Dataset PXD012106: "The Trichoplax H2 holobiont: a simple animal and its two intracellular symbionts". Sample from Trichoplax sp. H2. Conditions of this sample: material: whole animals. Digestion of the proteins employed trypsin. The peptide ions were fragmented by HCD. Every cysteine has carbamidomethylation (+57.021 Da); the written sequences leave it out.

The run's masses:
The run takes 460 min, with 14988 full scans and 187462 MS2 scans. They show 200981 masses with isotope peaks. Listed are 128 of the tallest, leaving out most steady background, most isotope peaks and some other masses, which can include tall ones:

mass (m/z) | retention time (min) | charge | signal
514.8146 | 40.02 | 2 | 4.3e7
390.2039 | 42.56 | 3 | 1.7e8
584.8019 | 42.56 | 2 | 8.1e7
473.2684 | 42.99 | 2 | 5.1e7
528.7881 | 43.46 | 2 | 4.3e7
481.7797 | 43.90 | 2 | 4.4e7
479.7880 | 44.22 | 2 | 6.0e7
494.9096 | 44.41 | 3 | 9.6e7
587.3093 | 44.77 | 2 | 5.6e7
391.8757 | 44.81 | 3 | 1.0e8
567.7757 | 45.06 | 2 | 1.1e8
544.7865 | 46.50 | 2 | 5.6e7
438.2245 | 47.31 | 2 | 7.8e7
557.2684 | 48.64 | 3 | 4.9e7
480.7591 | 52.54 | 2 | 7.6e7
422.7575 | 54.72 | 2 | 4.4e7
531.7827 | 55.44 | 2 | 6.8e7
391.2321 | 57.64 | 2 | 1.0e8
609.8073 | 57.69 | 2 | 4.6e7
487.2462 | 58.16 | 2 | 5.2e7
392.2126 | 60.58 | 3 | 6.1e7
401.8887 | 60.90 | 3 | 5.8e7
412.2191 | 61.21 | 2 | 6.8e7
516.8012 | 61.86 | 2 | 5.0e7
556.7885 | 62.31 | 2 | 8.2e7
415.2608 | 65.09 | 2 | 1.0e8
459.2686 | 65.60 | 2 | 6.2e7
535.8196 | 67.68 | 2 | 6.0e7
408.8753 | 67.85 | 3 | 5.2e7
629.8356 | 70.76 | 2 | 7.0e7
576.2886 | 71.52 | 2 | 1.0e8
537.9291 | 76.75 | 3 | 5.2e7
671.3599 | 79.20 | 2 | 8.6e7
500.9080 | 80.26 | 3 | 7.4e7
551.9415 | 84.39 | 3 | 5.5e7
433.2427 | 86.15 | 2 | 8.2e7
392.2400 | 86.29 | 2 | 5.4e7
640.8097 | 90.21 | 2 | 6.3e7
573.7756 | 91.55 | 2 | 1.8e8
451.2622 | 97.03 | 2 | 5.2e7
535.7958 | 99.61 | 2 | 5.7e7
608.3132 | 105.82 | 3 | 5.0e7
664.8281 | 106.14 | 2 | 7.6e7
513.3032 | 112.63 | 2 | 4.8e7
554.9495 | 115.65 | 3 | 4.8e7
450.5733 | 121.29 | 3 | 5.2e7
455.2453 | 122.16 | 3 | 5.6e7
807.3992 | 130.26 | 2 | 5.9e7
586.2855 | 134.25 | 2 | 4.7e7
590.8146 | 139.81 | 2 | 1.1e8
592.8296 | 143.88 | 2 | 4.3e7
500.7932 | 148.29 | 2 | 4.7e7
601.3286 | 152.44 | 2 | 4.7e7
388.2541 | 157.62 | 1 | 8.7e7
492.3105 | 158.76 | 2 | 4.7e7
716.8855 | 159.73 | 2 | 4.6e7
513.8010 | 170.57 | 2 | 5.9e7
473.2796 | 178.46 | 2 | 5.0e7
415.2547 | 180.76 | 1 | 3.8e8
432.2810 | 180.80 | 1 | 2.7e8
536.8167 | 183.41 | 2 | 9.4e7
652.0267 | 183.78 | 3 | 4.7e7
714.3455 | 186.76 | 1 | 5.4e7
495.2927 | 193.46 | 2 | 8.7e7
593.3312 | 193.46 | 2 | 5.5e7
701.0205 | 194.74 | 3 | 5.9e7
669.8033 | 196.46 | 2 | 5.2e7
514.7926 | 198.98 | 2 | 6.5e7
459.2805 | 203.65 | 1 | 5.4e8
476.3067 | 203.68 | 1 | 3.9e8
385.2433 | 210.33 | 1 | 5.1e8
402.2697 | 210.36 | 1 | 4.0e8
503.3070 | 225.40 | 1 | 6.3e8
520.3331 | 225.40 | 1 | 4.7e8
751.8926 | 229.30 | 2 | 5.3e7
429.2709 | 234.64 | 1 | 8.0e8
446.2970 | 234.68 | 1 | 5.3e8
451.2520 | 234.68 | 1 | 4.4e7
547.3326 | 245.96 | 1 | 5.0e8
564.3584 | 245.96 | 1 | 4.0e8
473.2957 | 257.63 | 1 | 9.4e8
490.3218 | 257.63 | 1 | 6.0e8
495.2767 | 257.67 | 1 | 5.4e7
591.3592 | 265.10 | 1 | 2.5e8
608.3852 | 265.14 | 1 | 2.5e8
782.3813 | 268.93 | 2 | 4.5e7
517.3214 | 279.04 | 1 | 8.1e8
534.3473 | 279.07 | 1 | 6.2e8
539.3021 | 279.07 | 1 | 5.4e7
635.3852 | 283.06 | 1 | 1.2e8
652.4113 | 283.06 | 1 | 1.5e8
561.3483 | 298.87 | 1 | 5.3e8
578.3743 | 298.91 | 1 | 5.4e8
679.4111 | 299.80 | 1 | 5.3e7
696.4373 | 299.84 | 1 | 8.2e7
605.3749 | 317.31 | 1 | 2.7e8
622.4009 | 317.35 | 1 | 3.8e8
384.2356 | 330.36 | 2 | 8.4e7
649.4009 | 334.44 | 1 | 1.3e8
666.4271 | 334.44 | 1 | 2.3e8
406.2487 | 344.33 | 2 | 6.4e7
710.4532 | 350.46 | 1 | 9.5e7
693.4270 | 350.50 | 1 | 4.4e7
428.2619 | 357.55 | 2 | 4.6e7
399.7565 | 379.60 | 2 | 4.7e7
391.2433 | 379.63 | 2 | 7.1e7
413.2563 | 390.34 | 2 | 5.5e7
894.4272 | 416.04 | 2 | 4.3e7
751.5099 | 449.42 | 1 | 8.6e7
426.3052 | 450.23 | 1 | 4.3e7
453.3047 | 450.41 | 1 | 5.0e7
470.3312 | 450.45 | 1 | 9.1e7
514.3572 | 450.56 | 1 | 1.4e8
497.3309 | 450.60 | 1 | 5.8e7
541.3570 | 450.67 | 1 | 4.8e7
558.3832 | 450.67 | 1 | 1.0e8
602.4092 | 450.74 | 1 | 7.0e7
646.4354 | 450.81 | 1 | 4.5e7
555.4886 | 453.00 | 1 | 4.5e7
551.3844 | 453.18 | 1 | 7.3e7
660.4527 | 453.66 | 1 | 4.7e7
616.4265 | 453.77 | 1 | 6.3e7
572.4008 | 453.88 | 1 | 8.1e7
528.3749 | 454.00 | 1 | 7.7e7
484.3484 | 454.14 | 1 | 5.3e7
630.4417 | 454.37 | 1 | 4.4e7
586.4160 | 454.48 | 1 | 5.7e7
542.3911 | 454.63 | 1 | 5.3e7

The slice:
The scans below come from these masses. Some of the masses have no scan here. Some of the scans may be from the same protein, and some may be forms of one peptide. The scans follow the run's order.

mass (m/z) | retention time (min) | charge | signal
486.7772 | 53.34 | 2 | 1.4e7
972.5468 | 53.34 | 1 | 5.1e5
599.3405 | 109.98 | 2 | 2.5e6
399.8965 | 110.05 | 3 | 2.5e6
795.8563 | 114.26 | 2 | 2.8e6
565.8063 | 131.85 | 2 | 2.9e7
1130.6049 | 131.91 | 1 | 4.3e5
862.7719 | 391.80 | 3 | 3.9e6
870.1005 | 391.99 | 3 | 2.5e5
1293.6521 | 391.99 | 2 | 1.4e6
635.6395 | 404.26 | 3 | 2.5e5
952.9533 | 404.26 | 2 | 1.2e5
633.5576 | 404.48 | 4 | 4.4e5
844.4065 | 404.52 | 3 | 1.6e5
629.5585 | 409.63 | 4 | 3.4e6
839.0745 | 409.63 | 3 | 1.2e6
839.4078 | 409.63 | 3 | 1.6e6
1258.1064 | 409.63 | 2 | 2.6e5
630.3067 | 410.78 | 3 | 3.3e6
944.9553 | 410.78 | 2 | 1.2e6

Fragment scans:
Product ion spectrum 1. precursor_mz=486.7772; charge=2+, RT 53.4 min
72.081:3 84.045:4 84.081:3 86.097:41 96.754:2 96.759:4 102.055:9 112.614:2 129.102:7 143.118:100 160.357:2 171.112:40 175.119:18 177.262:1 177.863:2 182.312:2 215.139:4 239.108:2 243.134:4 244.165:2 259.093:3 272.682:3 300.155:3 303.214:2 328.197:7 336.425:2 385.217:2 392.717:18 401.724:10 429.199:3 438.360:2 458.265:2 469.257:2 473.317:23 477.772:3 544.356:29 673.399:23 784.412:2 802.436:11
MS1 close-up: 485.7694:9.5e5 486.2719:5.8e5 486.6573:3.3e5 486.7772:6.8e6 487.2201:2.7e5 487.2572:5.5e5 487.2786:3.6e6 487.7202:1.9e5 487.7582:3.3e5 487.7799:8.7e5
Matches:
1) GLEEAGLKR	99%
Protein: Hcy-binding domain-containing protein (TRIADDRAFT_63717, B3RR63, Trichoplax adhaerens)
What each peak is:
84.05 → imm E-H2O
84.08 → imm K-NH3
86.10 → imm L/I
102.06 → imm E
143.12 → a2
171.11 → b2
175.12 → y1
215.14 → internal-LE-CO
243.13 → internal-LE
259.09 → internal-EE
272.68 → y5++
300.16 → b3
303.21 → y2
328.20 → y6-H2O++
392.72 → y7-H2O++
401.72 → y7++
429.20 → b4
458.27 → y8++
473.32 → y4
477.77 → parent-H2O++
544.36 → y5
673.40 → y6
802.44 → y7

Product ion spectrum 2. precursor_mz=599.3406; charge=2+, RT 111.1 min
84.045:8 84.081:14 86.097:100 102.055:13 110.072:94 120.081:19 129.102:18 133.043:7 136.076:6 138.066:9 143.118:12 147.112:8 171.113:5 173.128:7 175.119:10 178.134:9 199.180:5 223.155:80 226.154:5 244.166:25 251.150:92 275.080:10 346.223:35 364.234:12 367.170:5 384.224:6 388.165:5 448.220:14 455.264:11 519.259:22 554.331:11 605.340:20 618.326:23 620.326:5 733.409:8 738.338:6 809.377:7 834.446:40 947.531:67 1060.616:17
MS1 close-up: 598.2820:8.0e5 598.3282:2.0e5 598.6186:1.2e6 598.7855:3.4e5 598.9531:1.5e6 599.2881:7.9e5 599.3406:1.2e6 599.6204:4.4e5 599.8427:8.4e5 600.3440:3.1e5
Matches:
1) HLITQPLGYR	99%
Protein: Hcy-binding domain-containing protein (TRIADDRAFT_63717, B3RR63, Trichoplax adhaerens)
What each peak is:
84.05 → imm Q-NH3
86.10 → imm L/I
110.07 → imm H
136.08 → imm Y
143.12 → internal-LG-CO
171.11 → internal-LG
175.12 → y1
223.16 → a2
251.15 → b2
346.22 → b3-H2O
364.23 → b3
605.34 → y5
834.45 → y7
947.53 → y8
1060.62 → y9

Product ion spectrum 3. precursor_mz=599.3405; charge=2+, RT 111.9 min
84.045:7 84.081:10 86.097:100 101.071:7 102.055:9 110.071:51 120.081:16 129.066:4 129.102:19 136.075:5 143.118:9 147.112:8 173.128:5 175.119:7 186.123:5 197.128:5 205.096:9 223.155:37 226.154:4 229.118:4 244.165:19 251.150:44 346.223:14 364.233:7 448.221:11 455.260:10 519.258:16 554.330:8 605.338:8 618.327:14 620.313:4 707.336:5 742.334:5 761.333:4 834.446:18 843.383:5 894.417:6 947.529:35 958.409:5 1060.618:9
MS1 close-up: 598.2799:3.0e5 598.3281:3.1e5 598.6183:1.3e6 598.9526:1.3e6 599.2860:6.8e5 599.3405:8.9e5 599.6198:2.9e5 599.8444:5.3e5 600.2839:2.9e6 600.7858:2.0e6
The same precursor as scan 2. Shared peaks include scan 2's b2, b3, y1, y5, y7, y8 and y9.
Matches:
1) HLITQPLGYR	99%
Protein: Hcy-binding domain-containing protein (TRIADDRAFT_63717, B3RR63, Trichoplax adhaerens)
What each peak is:
84.05 → imm Q-NH3
86.10 → imm L/I
101.07 → imm Q
110.07 → imm H
136.08 → imm Y
175.12 → y1
223.16 → a2
251.15 → b2
346.22 → b3-H2O
364.23 → b3
605.34 → y5
834.45 → y7
947.53 → y8
1060.62 → y9

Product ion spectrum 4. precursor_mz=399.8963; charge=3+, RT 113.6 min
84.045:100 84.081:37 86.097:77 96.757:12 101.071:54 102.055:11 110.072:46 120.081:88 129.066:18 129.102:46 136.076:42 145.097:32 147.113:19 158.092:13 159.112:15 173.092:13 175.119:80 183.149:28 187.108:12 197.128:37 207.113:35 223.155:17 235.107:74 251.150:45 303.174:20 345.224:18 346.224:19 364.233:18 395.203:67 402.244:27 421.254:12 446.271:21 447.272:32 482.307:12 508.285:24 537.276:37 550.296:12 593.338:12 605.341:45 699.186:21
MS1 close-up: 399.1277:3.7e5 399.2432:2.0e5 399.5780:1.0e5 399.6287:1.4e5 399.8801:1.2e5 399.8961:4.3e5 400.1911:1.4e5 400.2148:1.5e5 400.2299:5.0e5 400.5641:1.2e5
The same neutral mass as scan 2, at another charge, but 2 min later. Shared peaks include scan 2's b2, b3, y1 and y5.
Matches:
1) HLITQPLGYR	99%
Protein: Hcy-binding domain-containing protein (TRIADDRAFT_63717, B3RR63, Trichoplax adhaerens)
What each peak is:
84.05 → imm Q-NH3
86.10 → imm L/I
101.07 → imm Q
110.07 → imm H
136.08 → imm Y
158.09 → y1-NH3
175.12 → y1
223.16 → a2
251.15 → b2
303.17 → y5++
346.22 → b3-H2O
364.23 → b3
395.20 → y3
402.24 → b7++
447.27 → b4-H2O
508.29 → y4
593.34 → b5
605.34 → y5

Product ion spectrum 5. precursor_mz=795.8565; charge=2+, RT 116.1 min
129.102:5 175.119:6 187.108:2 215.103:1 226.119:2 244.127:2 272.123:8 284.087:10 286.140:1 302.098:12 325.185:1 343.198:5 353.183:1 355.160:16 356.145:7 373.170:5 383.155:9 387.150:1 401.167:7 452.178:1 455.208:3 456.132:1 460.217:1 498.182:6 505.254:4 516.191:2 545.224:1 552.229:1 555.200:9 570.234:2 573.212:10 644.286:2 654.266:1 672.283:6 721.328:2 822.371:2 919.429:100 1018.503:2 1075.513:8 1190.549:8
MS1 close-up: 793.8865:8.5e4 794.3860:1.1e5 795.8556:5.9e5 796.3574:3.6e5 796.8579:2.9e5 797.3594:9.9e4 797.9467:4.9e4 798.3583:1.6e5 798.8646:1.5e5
Matches:
1) EGDVDGVPTSECAVR	99%
Protein: Hcy-binding domain-containing protein (TRIADDRAFT_63717, B3RR63, Trichoplax adhaerens)
What each peak is:
175.12 → y1
187.11 → internal-DV-CO
215.10 → internal-DV
272.12 → internal-GDV
284.09 → b3-H2O
286.14 → internal-PTS
302.10 → b3
373.17 → a4
383.16 → b4-H2O
387.15 → internal-GDVD
401.17 → b4
460.22 → y8++
498.18 → b5-H2O
505.25 → y4
516.19 → b5
555.20 → b6-H2O
573.21 → b6
644.29 → a7
654.27 → b7-H2O
672.28 → b7
721.33 → y6
822.37 → y7
919.43 → y8
1018.50 → y9
1075.51 → y10
1190.55 → y11

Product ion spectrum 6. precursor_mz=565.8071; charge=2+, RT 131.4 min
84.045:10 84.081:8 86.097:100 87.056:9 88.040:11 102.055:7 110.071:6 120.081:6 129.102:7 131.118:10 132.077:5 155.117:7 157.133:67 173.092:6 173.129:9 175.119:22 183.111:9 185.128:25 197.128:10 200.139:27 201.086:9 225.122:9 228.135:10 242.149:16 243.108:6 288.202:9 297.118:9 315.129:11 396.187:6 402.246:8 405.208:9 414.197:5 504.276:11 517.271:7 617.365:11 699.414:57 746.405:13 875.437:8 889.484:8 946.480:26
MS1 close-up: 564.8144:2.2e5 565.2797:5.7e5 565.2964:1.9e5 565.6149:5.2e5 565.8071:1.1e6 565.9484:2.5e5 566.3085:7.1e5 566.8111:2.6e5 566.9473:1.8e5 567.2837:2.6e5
Matches:
1) AIAEELVTER	99%
Protein: Hcy-binding domain-containing protein (TRIADDRAFT_63717, B3RR63, Trichoplax adhaerens)
What each peak is:
84.05 → imm E-H2O
86.10 → imm L/I
102.06 → imm E
157.13 → a2
173.09 → internal-AE-CO
175.12 → y1
185.13 → b2
201.09 → internal-AE
405.21 → y3
504.28 → y4
617.37 → y5
746.41 → y6
875.44 → y7
946.48 → y8

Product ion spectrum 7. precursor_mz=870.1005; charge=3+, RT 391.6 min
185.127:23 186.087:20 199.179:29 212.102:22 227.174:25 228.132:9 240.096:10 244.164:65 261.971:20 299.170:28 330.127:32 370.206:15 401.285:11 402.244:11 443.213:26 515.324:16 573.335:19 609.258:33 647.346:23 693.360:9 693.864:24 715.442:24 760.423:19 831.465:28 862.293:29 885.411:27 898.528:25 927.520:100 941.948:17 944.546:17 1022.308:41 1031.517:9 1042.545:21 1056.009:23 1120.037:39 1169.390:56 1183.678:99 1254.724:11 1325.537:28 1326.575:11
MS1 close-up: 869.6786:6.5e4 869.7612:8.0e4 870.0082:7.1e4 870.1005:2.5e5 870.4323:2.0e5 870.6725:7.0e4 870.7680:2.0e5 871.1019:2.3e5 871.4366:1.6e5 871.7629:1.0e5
Matches:
1) LANAGADIIGINCNFDPDTVLAGVR with a sodium ion in place of a proton (+21.982 Da); the site is not settled	40%
2) other	60%
Protein: Hcy-binding domain-containing protein (TRIADDRAFT_63717, B3RR63, Trichoplax adhaerens), if the peptide is right
What each peak is:
185.13 → b2
228.13 → internal-AGV
299.17 → b3
370.21 → b4
402.24 → y4
515.32 → y5
715.44 → y7
885.41 → y16++
927.52 → y9
941.95 → y17++
1056.01 → y19++
1120.04 → y21++

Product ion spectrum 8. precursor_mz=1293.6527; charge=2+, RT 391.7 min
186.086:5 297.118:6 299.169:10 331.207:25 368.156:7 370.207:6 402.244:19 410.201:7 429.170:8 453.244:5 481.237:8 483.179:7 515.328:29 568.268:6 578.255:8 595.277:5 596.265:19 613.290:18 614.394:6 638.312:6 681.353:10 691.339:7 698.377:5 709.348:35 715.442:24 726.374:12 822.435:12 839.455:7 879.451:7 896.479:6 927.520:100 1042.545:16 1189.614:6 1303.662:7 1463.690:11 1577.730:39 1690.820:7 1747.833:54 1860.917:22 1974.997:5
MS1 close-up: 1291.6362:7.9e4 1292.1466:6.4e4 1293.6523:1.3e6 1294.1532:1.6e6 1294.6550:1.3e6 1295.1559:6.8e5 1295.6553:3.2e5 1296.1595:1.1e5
Matches:
1) LANAGADIIGINCNFDPDTVLAGVR	99%
Protein: Hcy-binding domain-containing protein (TRIADDRAFT_63717, B3RR63, Trichoplax adhaerens)
What each peak is:
186.09 → internal-AN
299.17 → b3
331.21 → y3
370.21 → b4
402.24 → y4
410.20 → b5-NH3
481.24 → b6-NH3
515.33 → y5
595.28 → b7-H2O
596.27 → b7-NH3
613.29 → b7
614.39 → y6
698.38 → a8
709.35 → b8-NH3
715.44 → y7
726.37 → b8
822.44 → b9-NH3
839.46 → b9
879.45 → b10-NH3
896.48 → b10
927.52 → y9
1042.55 → y10
1189.61 → y11
1303.66 → y12
1463.69 → y13
1577.73 → y14
1690.82 → y15
1747.83 → y16
1860.92 → y17

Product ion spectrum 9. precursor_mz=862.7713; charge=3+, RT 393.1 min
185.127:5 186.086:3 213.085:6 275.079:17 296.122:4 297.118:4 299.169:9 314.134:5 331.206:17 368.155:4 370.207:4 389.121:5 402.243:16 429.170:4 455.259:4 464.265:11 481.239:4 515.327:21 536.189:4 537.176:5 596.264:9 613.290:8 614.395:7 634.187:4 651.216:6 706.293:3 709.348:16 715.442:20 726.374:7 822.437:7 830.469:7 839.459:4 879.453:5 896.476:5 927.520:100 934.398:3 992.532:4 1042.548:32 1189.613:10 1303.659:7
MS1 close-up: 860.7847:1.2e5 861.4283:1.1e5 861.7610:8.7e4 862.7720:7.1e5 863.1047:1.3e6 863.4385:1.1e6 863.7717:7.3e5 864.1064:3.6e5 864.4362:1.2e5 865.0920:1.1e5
Same neutral mass as scan 8, at another charge. Shared peaks include scan 8's y4, y5, y6, y7, y9, y10, y11 and y12.
Matches:
1) LANAGADIIGINCNFDPDTVLAGVR	99%
Protein: Hcy-binding domain-containing protein (TRIADDRAFT_63717, B3RR63, Trichoplax adhaerens)
What each peak is:
185.13 → b2
186.09 → internal-AN
213.09 → internal-DP
275.08 → internal-NC
296.12 → internal-PDT-H2O
299.17 → b3
314.13 → internal-PDT
331.21 → y3
370.21 → b4
389.12 → internal-NCN
402.24 → y4
455.26 → y9-H2O++
464.27 → y9++
481.24 → b6-NH3
515.33 → y5
536.19 → internal-NCNF
537.18 → internal-CNFD
596.26 → b7-NH3
613.29 → b7
614.40 → y6
709.35 → b8-NH3
715.44 → y7
726.37 → b8
822.44 → b9-NH3
830.47 → y8
839.46 → b9
879.45 → b10-NH3
896.48 → b10
927.52 → y9
992.53 → b11-NH3
1042.55 → y10
1189.61 → y11
1303.66 → y12

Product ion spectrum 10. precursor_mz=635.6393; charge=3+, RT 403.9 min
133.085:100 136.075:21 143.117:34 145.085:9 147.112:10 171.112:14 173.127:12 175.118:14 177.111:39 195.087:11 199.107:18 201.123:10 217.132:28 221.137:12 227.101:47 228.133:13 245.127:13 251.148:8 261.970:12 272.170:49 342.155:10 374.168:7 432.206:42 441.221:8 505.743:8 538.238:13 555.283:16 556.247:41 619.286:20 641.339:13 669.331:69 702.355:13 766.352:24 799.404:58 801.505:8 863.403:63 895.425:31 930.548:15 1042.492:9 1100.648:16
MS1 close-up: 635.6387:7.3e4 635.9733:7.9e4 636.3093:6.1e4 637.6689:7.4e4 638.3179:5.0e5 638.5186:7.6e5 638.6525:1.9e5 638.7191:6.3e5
Matches:
1) HGFVDIPEFPFAM[Oxidation]EPR	99%
Protein: Hcy-binding domain-containing protein (TRIADDRAFT_63717, B3RR63, Trichoplax adhaerens)
What each peak is:
175.12 → y1
195.09 → b2
199.11 → internal-PE-CO
217.13 → internal-FP-CO
227.10 → internal-PE
245.13 → internal-FP
272.17 → y2
342.16 → b3
374.17 → internal-PEF
432.21 → y7++
441.22 → b4
505.74 → y8++
538.24 → b5-H2O
555.28 → y5-CH4SO
556.25 → b5
619.29 → y5
641.34 → a6
669.33 → b6
702.36 → y6-CH4SO
766.35 → y6
799.40 → y7-CH4SO
863.40 → y7
895.43 → b8
1042.49 → b9

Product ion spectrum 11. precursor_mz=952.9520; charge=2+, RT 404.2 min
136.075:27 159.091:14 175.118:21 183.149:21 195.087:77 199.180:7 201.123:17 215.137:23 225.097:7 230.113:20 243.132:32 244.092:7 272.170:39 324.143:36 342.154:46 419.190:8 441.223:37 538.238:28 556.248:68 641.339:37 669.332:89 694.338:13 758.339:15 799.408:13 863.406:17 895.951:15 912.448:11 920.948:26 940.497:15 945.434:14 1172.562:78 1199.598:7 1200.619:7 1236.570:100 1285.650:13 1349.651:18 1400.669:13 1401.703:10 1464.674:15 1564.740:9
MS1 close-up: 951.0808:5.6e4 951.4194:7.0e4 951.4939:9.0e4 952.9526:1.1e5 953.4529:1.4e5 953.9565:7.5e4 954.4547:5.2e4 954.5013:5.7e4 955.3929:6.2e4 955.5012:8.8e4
The same neutral mass as scan 10, in a different charge state and at about the same time. Recurring here: that scan's b2, b3, b4, b5, b6, y1, y2 and y7.
Matches:
1) HGFVDIPEFPFAM[Oxidation]EPR	99%
Protein: Hcy-binding domain-containing protein (TRIADDRAFT_63717, B3RR63, Trichoplax adhaerens)
What each peak is:
175.12 → y1
195.09 → b2
272.17 → y2
324.14 → b3-H2O
342.15 → b3
419.19 → internal-GFVD
441.22 → b4
538.24 → b5-H2O
556.25 → b5
641.34 → a6
669.33 → b6
799.41 → y7-CH4SO
863.41 → y7
920.95 → parent-CH4SO++
1172.56 → y10-CH4SO
1236.57 → y10
1285.65 → y11-CH4SO
1349.65 → y11
1400.67 → y12-CH4SO
1464.67 → y12

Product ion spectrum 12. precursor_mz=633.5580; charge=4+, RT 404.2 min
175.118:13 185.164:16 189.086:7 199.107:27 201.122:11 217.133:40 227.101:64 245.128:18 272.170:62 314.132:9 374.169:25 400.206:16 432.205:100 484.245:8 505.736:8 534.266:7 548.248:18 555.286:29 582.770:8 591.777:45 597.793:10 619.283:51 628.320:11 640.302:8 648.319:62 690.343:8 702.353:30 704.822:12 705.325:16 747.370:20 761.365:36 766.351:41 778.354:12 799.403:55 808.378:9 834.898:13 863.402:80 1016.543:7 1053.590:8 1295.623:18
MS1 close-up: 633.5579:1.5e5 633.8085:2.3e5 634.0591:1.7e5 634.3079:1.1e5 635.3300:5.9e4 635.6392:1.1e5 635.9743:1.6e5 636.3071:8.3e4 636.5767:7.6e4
Compared with scan 10, this peptide measures about 626.31 Da heavier. Shared peaks include that scan's y1, y2, y5, y6, y7, y7++ and y8++. Shifted by that mass: scan 10's b6 to 1295.62 (b12 here).
Matches:
1) TPDANKHGFVDIPEFPFAM[Oxidation]EPR	99%
Protein: Hcy-binding domain-containing protein (TRIADDRAFT_63717, B3RR63, Trichoplax adhaerens)
What each peak is:
175.12 → y1
199.11 → b2
217.13 → internal-FP-CO
227.10 → internal-PE
245.13 → internal-FP
272.17 → y2
314.13 → b3
374.17 → b7-NH3++
400.21 → y7-CH4SO++
432.21 → y7++
484.25 → y4-CH4SO
505.74 → y8++
534.27 → b10++
548.25 → y4
555.29 → y5-CH4SO
582.77 → b11-H2O++
591.78 → b11++
619.28 → y5
648.32 → b12++
702.35 → y6-CH4SO
761.37 → b14++
766.35 → y6
799.40 → y7-CH4SO
834.90 → b15++
863.40 → y7
1295.62 → b12

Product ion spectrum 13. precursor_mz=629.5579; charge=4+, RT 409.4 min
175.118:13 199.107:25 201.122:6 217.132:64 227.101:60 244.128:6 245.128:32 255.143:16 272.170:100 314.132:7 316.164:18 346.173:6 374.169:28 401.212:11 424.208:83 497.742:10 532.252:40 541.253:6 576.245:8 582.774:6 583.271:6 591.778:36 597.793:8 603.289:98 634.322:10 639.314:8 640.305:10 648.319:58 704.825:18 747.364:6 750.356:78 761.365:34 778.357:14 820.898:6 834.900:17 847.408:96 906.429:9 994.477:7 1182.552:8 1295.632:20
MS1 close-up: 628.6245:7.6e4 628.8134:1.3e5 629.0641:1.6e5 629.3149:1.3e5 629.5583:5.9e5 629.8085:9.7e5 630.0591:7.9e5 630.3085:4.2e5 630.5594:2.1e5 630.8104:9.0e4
Relative to scan 12, this peptide measures about 16.00 Da lighter. Recurring here: scan 12's b3, b11++, b12, b12++, b14++, b15++, y1 and y2. Moved by the same mass, divided by the ion's charge: scan 12's y4 to 532.25, y5 to 603.29, y6 to 750.36, y7 to 847.41, y7++ to 424.21.
Matches:
1) TPDANKHGFVDIPEFPFAMEPR	99%
Protein: Hcy-binding domain-containing protein (TRIADDRAFT_63717, B3RR63, Trichoplax adhaerens)
What each peak is:
175.12 → y1
199.11 → b2
217.13 → internal-FP-CO
227.10 → internal-PE
245.13 → internal-FP
255.14 → y2-NH3
272.17 → y2
314.13 → b3
316.16 → internal-PFA
374.17 → b7-NH3++
401.21 → y3
424.21 → y7++
497.74 → y8++
532.25 → y4
576.25 → internal-PFAME
582.77 → b11-H2O++
583.27 → b11-H2O++ isotope
591.78 → b11++
603.29 → y5
639.31 → b12-H2O++
648.32 → b12++
750.36 → y6
761.37 → b14++
834.90 → b15++
847.41 → y7
994.48 → y8
1182.55 → b11
1295.63 → b12

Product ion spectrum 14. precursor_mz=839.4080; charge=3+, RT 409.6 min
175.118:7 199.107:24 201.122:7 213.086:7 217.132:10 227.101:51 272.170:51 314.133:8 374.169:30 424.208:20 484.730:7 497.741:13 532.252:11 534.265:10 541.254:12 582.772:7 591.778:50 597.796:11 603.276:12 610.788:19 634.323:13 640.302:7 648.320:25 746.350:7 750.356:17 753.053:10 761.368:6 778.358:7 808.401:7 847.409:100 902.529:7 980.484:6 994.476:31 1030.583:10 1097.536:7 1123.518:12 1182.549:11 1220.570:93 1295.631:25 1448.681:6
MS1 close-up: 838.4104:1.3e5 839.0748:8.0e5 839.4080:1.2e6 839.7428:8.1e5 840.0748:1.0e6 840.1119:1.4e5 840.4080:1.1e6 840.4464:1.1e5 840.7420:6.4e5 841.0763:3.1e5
Matches:
1) TPDANKHGFVDIPEFPFAMEPR isolated at M+1	99%
Protein: Hcy-binding domain-containing protein (TRIADDRAFT_63717, B3RR63, Trichoplax adhaerens)
What each peak is:
175.12 → y1
199.11 → b2
213.09 → internal-PD
227.10 → internal-PE
272.17 → y2
314.13 → b3
374.17 → b7-NH3++
424.21 → y7++
484.73 → b9++
497.74 → y8++
532.25 → y4
534.27 → b10++
582.77 → b11-H2O++
591.78 → b11++
610.79 → y10++
648.32 → b12++
746.35 → b7-H2O
750.36 → y6
761.37 → b14++
847.41 → y7
994.48 → y8
1123.52 → y9
1182.55 → b11
1220.57 → y10
1295.63 → b12
1448.68 → y12

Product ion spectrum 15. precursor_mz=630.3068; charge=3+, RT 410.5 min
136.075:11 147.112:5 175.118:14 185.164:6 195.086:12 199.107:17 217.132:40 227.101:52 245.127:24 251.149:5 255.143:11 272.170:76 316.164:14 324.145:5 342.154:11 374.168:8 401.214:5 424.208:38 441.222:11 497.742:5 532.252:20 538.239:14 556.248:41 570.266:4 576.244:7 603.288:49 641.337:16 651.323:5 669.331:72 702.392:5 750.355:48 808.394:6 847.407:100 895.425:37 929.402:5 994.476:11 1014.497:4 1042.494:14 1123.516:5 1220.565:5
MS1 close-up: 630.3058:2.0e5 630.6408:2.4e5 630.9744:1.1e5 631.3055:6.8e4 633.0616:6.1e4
Against scan 11, the neutral mass is about 15.99 Da lighter. Recurring here: that scan's b2, b3, b4, b5, b6, y1 and y2. Shifted by that mass: that scan's y7 to 847.41, y10 to 1220.57.
Matches:
1) HGFVDIPEFPFAMEPR	99%
Protein: Hcy-binding domain-containing protein (TRIADDRAFT_63717, B3RR63, Trichoplax adhaerens)
What each peak is:
175.12 → y1
195.09 → b2
199.11 → internal-PE-CO
217.13 → internal-FP-CO
227.10 → internal-PE
245.13 → internal-FP
255.14 → y2-NH3
272.17 → y2
316.16 → internal-PFA
324.15 → b3-H2O
342.15 → b3
374.17 → internal-PEF
401.21 → y3
424.21 → y7++
441.22 → b4
497.74 → y8++
532.25 → y4
538.24 → b5-H2O
556.25 → b5
576.24 → internal-PFAME
603.29 → y5
641.34 → a6
651.32 → b6-H2O
669.33 → b6
750.36 → y6
847.41 → y7
895.43 → b8
994.48 → y8
1014.50 → a9
1042.49 → b9
1123.52 → y9
1220.57 → y10

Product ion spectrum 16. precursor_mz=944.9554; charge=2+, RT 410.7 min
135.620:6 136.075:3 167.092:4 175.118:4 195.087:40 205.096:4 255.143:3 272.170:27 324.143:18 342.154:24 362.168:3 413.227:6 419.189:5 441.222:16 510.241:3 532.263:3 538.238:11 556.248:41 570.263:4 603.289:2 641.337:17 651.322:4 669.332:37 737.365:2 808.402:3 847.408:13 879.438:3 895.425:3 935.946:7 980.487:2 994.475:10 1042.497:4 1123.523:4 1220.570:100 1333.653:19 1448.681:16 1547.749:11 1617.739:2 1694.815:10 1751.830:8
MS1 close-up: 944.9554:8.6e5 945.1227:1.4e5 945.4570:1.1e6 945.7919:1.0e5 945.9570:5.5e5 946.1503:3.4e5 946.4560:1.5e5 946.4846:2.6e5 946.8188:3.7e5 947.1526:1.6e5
Same neutral mass as scan 15, in a different charge state and at about the same time. Shared peaks include scan 15's b9, y1, y2, y5, y7, y8, y9 and y10.
Matches:
1) HGFVDIPEFPFAMEPR	99%
Protein: Hcy-binding domain-containing protein (TRIADDRAFT_63717, B3RR63, Trichoplax adhaerens)
What each peak is:
167.09 → a2
175.12 → y1
195.09 → b2
205.10 → internal-GF
255.14 → y2-NH3
272.17 → y2
324.14 → b3-H2O
342.15 → b3
362.17 → internal-FVD
413.23 → a4
419.19 → internal-GFVD
441.22 → b4
538.24 → b5-H2O
556.25 → b5
603.29 → y5
641.34 → a6
651.32 → b6-H2O
669.33 → b6
847.41 → y7
895.43 → b8
935.95 → parent-H2O++
994.48 → y8
1042.50 → b9
1123.52 → y9
1220.57 → y10
1333.65 → y11
1448.68 → y12
1547.75 → y13
1617.74 → b14
1694.82 → y14
1751.83 → y15

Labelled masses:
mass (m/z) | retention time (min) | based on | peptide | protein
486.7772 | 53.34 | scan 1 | GLEEAGLKR | Hcy-binding domain-containing protein (B3RR63)
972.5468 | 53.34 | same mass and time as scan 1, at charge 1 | GLEEAGLKR | Hcy-binding domain-containing protein (B3RR63)
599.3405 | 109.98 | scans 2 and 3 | HLITQPLGYR | Hcy-binding domain-containing protein (B3RR63)
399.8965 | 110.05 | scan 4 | HLITQPLGYR | Hcy-binding domain-containing protein (B3RR63)
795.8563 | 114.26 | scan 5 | EGDVDGVPTSECAVR | Hcy-binding domain-containing protein (B3RR63)
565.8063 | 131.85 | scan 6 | AIAEELVTER | Hcy-binding domain-containing protein (B3RR63)
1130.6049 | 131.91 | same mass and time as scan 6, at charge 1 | AIAEELVTER | Hcy-binding domain-containing protein (B3RR63)
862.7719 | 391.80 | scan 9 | LANAGADIIGINCNFDPDTVLAGVR | Hcy-binding domain-containing protein (B3RR63)
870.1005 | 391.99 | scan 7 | LANAGADIIGINCNFDPDTVLAGVR and a sodium ion in place of a proton (+21.982 Da), position not fixed by the fragments (only a guess) | Hcy-binding domain-containing protein (B3RR63), if the peptide is right
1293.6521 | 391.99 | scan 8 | LANAGADIIGINCNFDPDTVLAGVR | Hcy-binding domain-containing protein (B3RR63)
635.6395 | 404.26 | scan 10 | HGFVDIPEFPFAM[Oxidation]EPR | Hcy-binding domain-containing protein (B3RR63)
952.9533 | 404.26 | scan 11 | HGFVDIPEFPFAM[Oxidation]EPR | Hcy-binding domain-containing protein (B3RR63)
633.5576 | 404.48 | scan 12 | TPDANKHGFVDIPEFPFAM[Oxidation]EPR | Hcy-binding domain-containing protein (B3RR63)
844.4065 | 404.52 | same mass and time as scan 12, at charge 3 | TPDANKHGFVDIPEFPFAM[Oxidation]EPR | Hcy-binding domain-containing protein (B3RR63)
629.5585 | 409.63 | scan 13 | TPDANKHGFVDIPEFPFAMEPR | Hcy-binding domain-containing protein (B3RR63)
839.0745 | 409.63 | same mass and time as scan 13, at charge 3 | TPDANKHGFVDIPEFPFAMEPR | Hcy-binding domain-containing protein (B3RR63)
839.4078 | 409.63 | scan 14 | TPDANKHGFVDIPEFPFAMEPR isolated at M+1 | Hcy-binding domain-containing protein (B3RR63)
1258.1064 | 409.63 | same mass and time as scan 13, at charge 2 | TPDANKHGFVDIPEFPFAMEPR | Hcy-binding domain-containing protein (B3RR63)
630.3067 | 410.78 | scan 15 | HGFVDIPEFPFAMEPR | Hcy-binding domain-containing protein (B3RR63)
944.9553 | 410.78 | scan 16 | HGFVDIPEFPFAMEPR | Hcy-binding domain-containing protein (B3RR63)

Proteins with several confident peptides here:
- Scans 1, 2, 3, 4, 5, 6, 8, 9, 10, 11, 12, 13, 14, 15 and 16: 7 peptides of Hcy-binding domain-containing protein (TRIADDRAFT_63717, B3RR63, Trichoplax adhaerens). These scans cover residues 180-219, 224-264 and 299-308 of its 368 residues. Scan 7 may belong here too.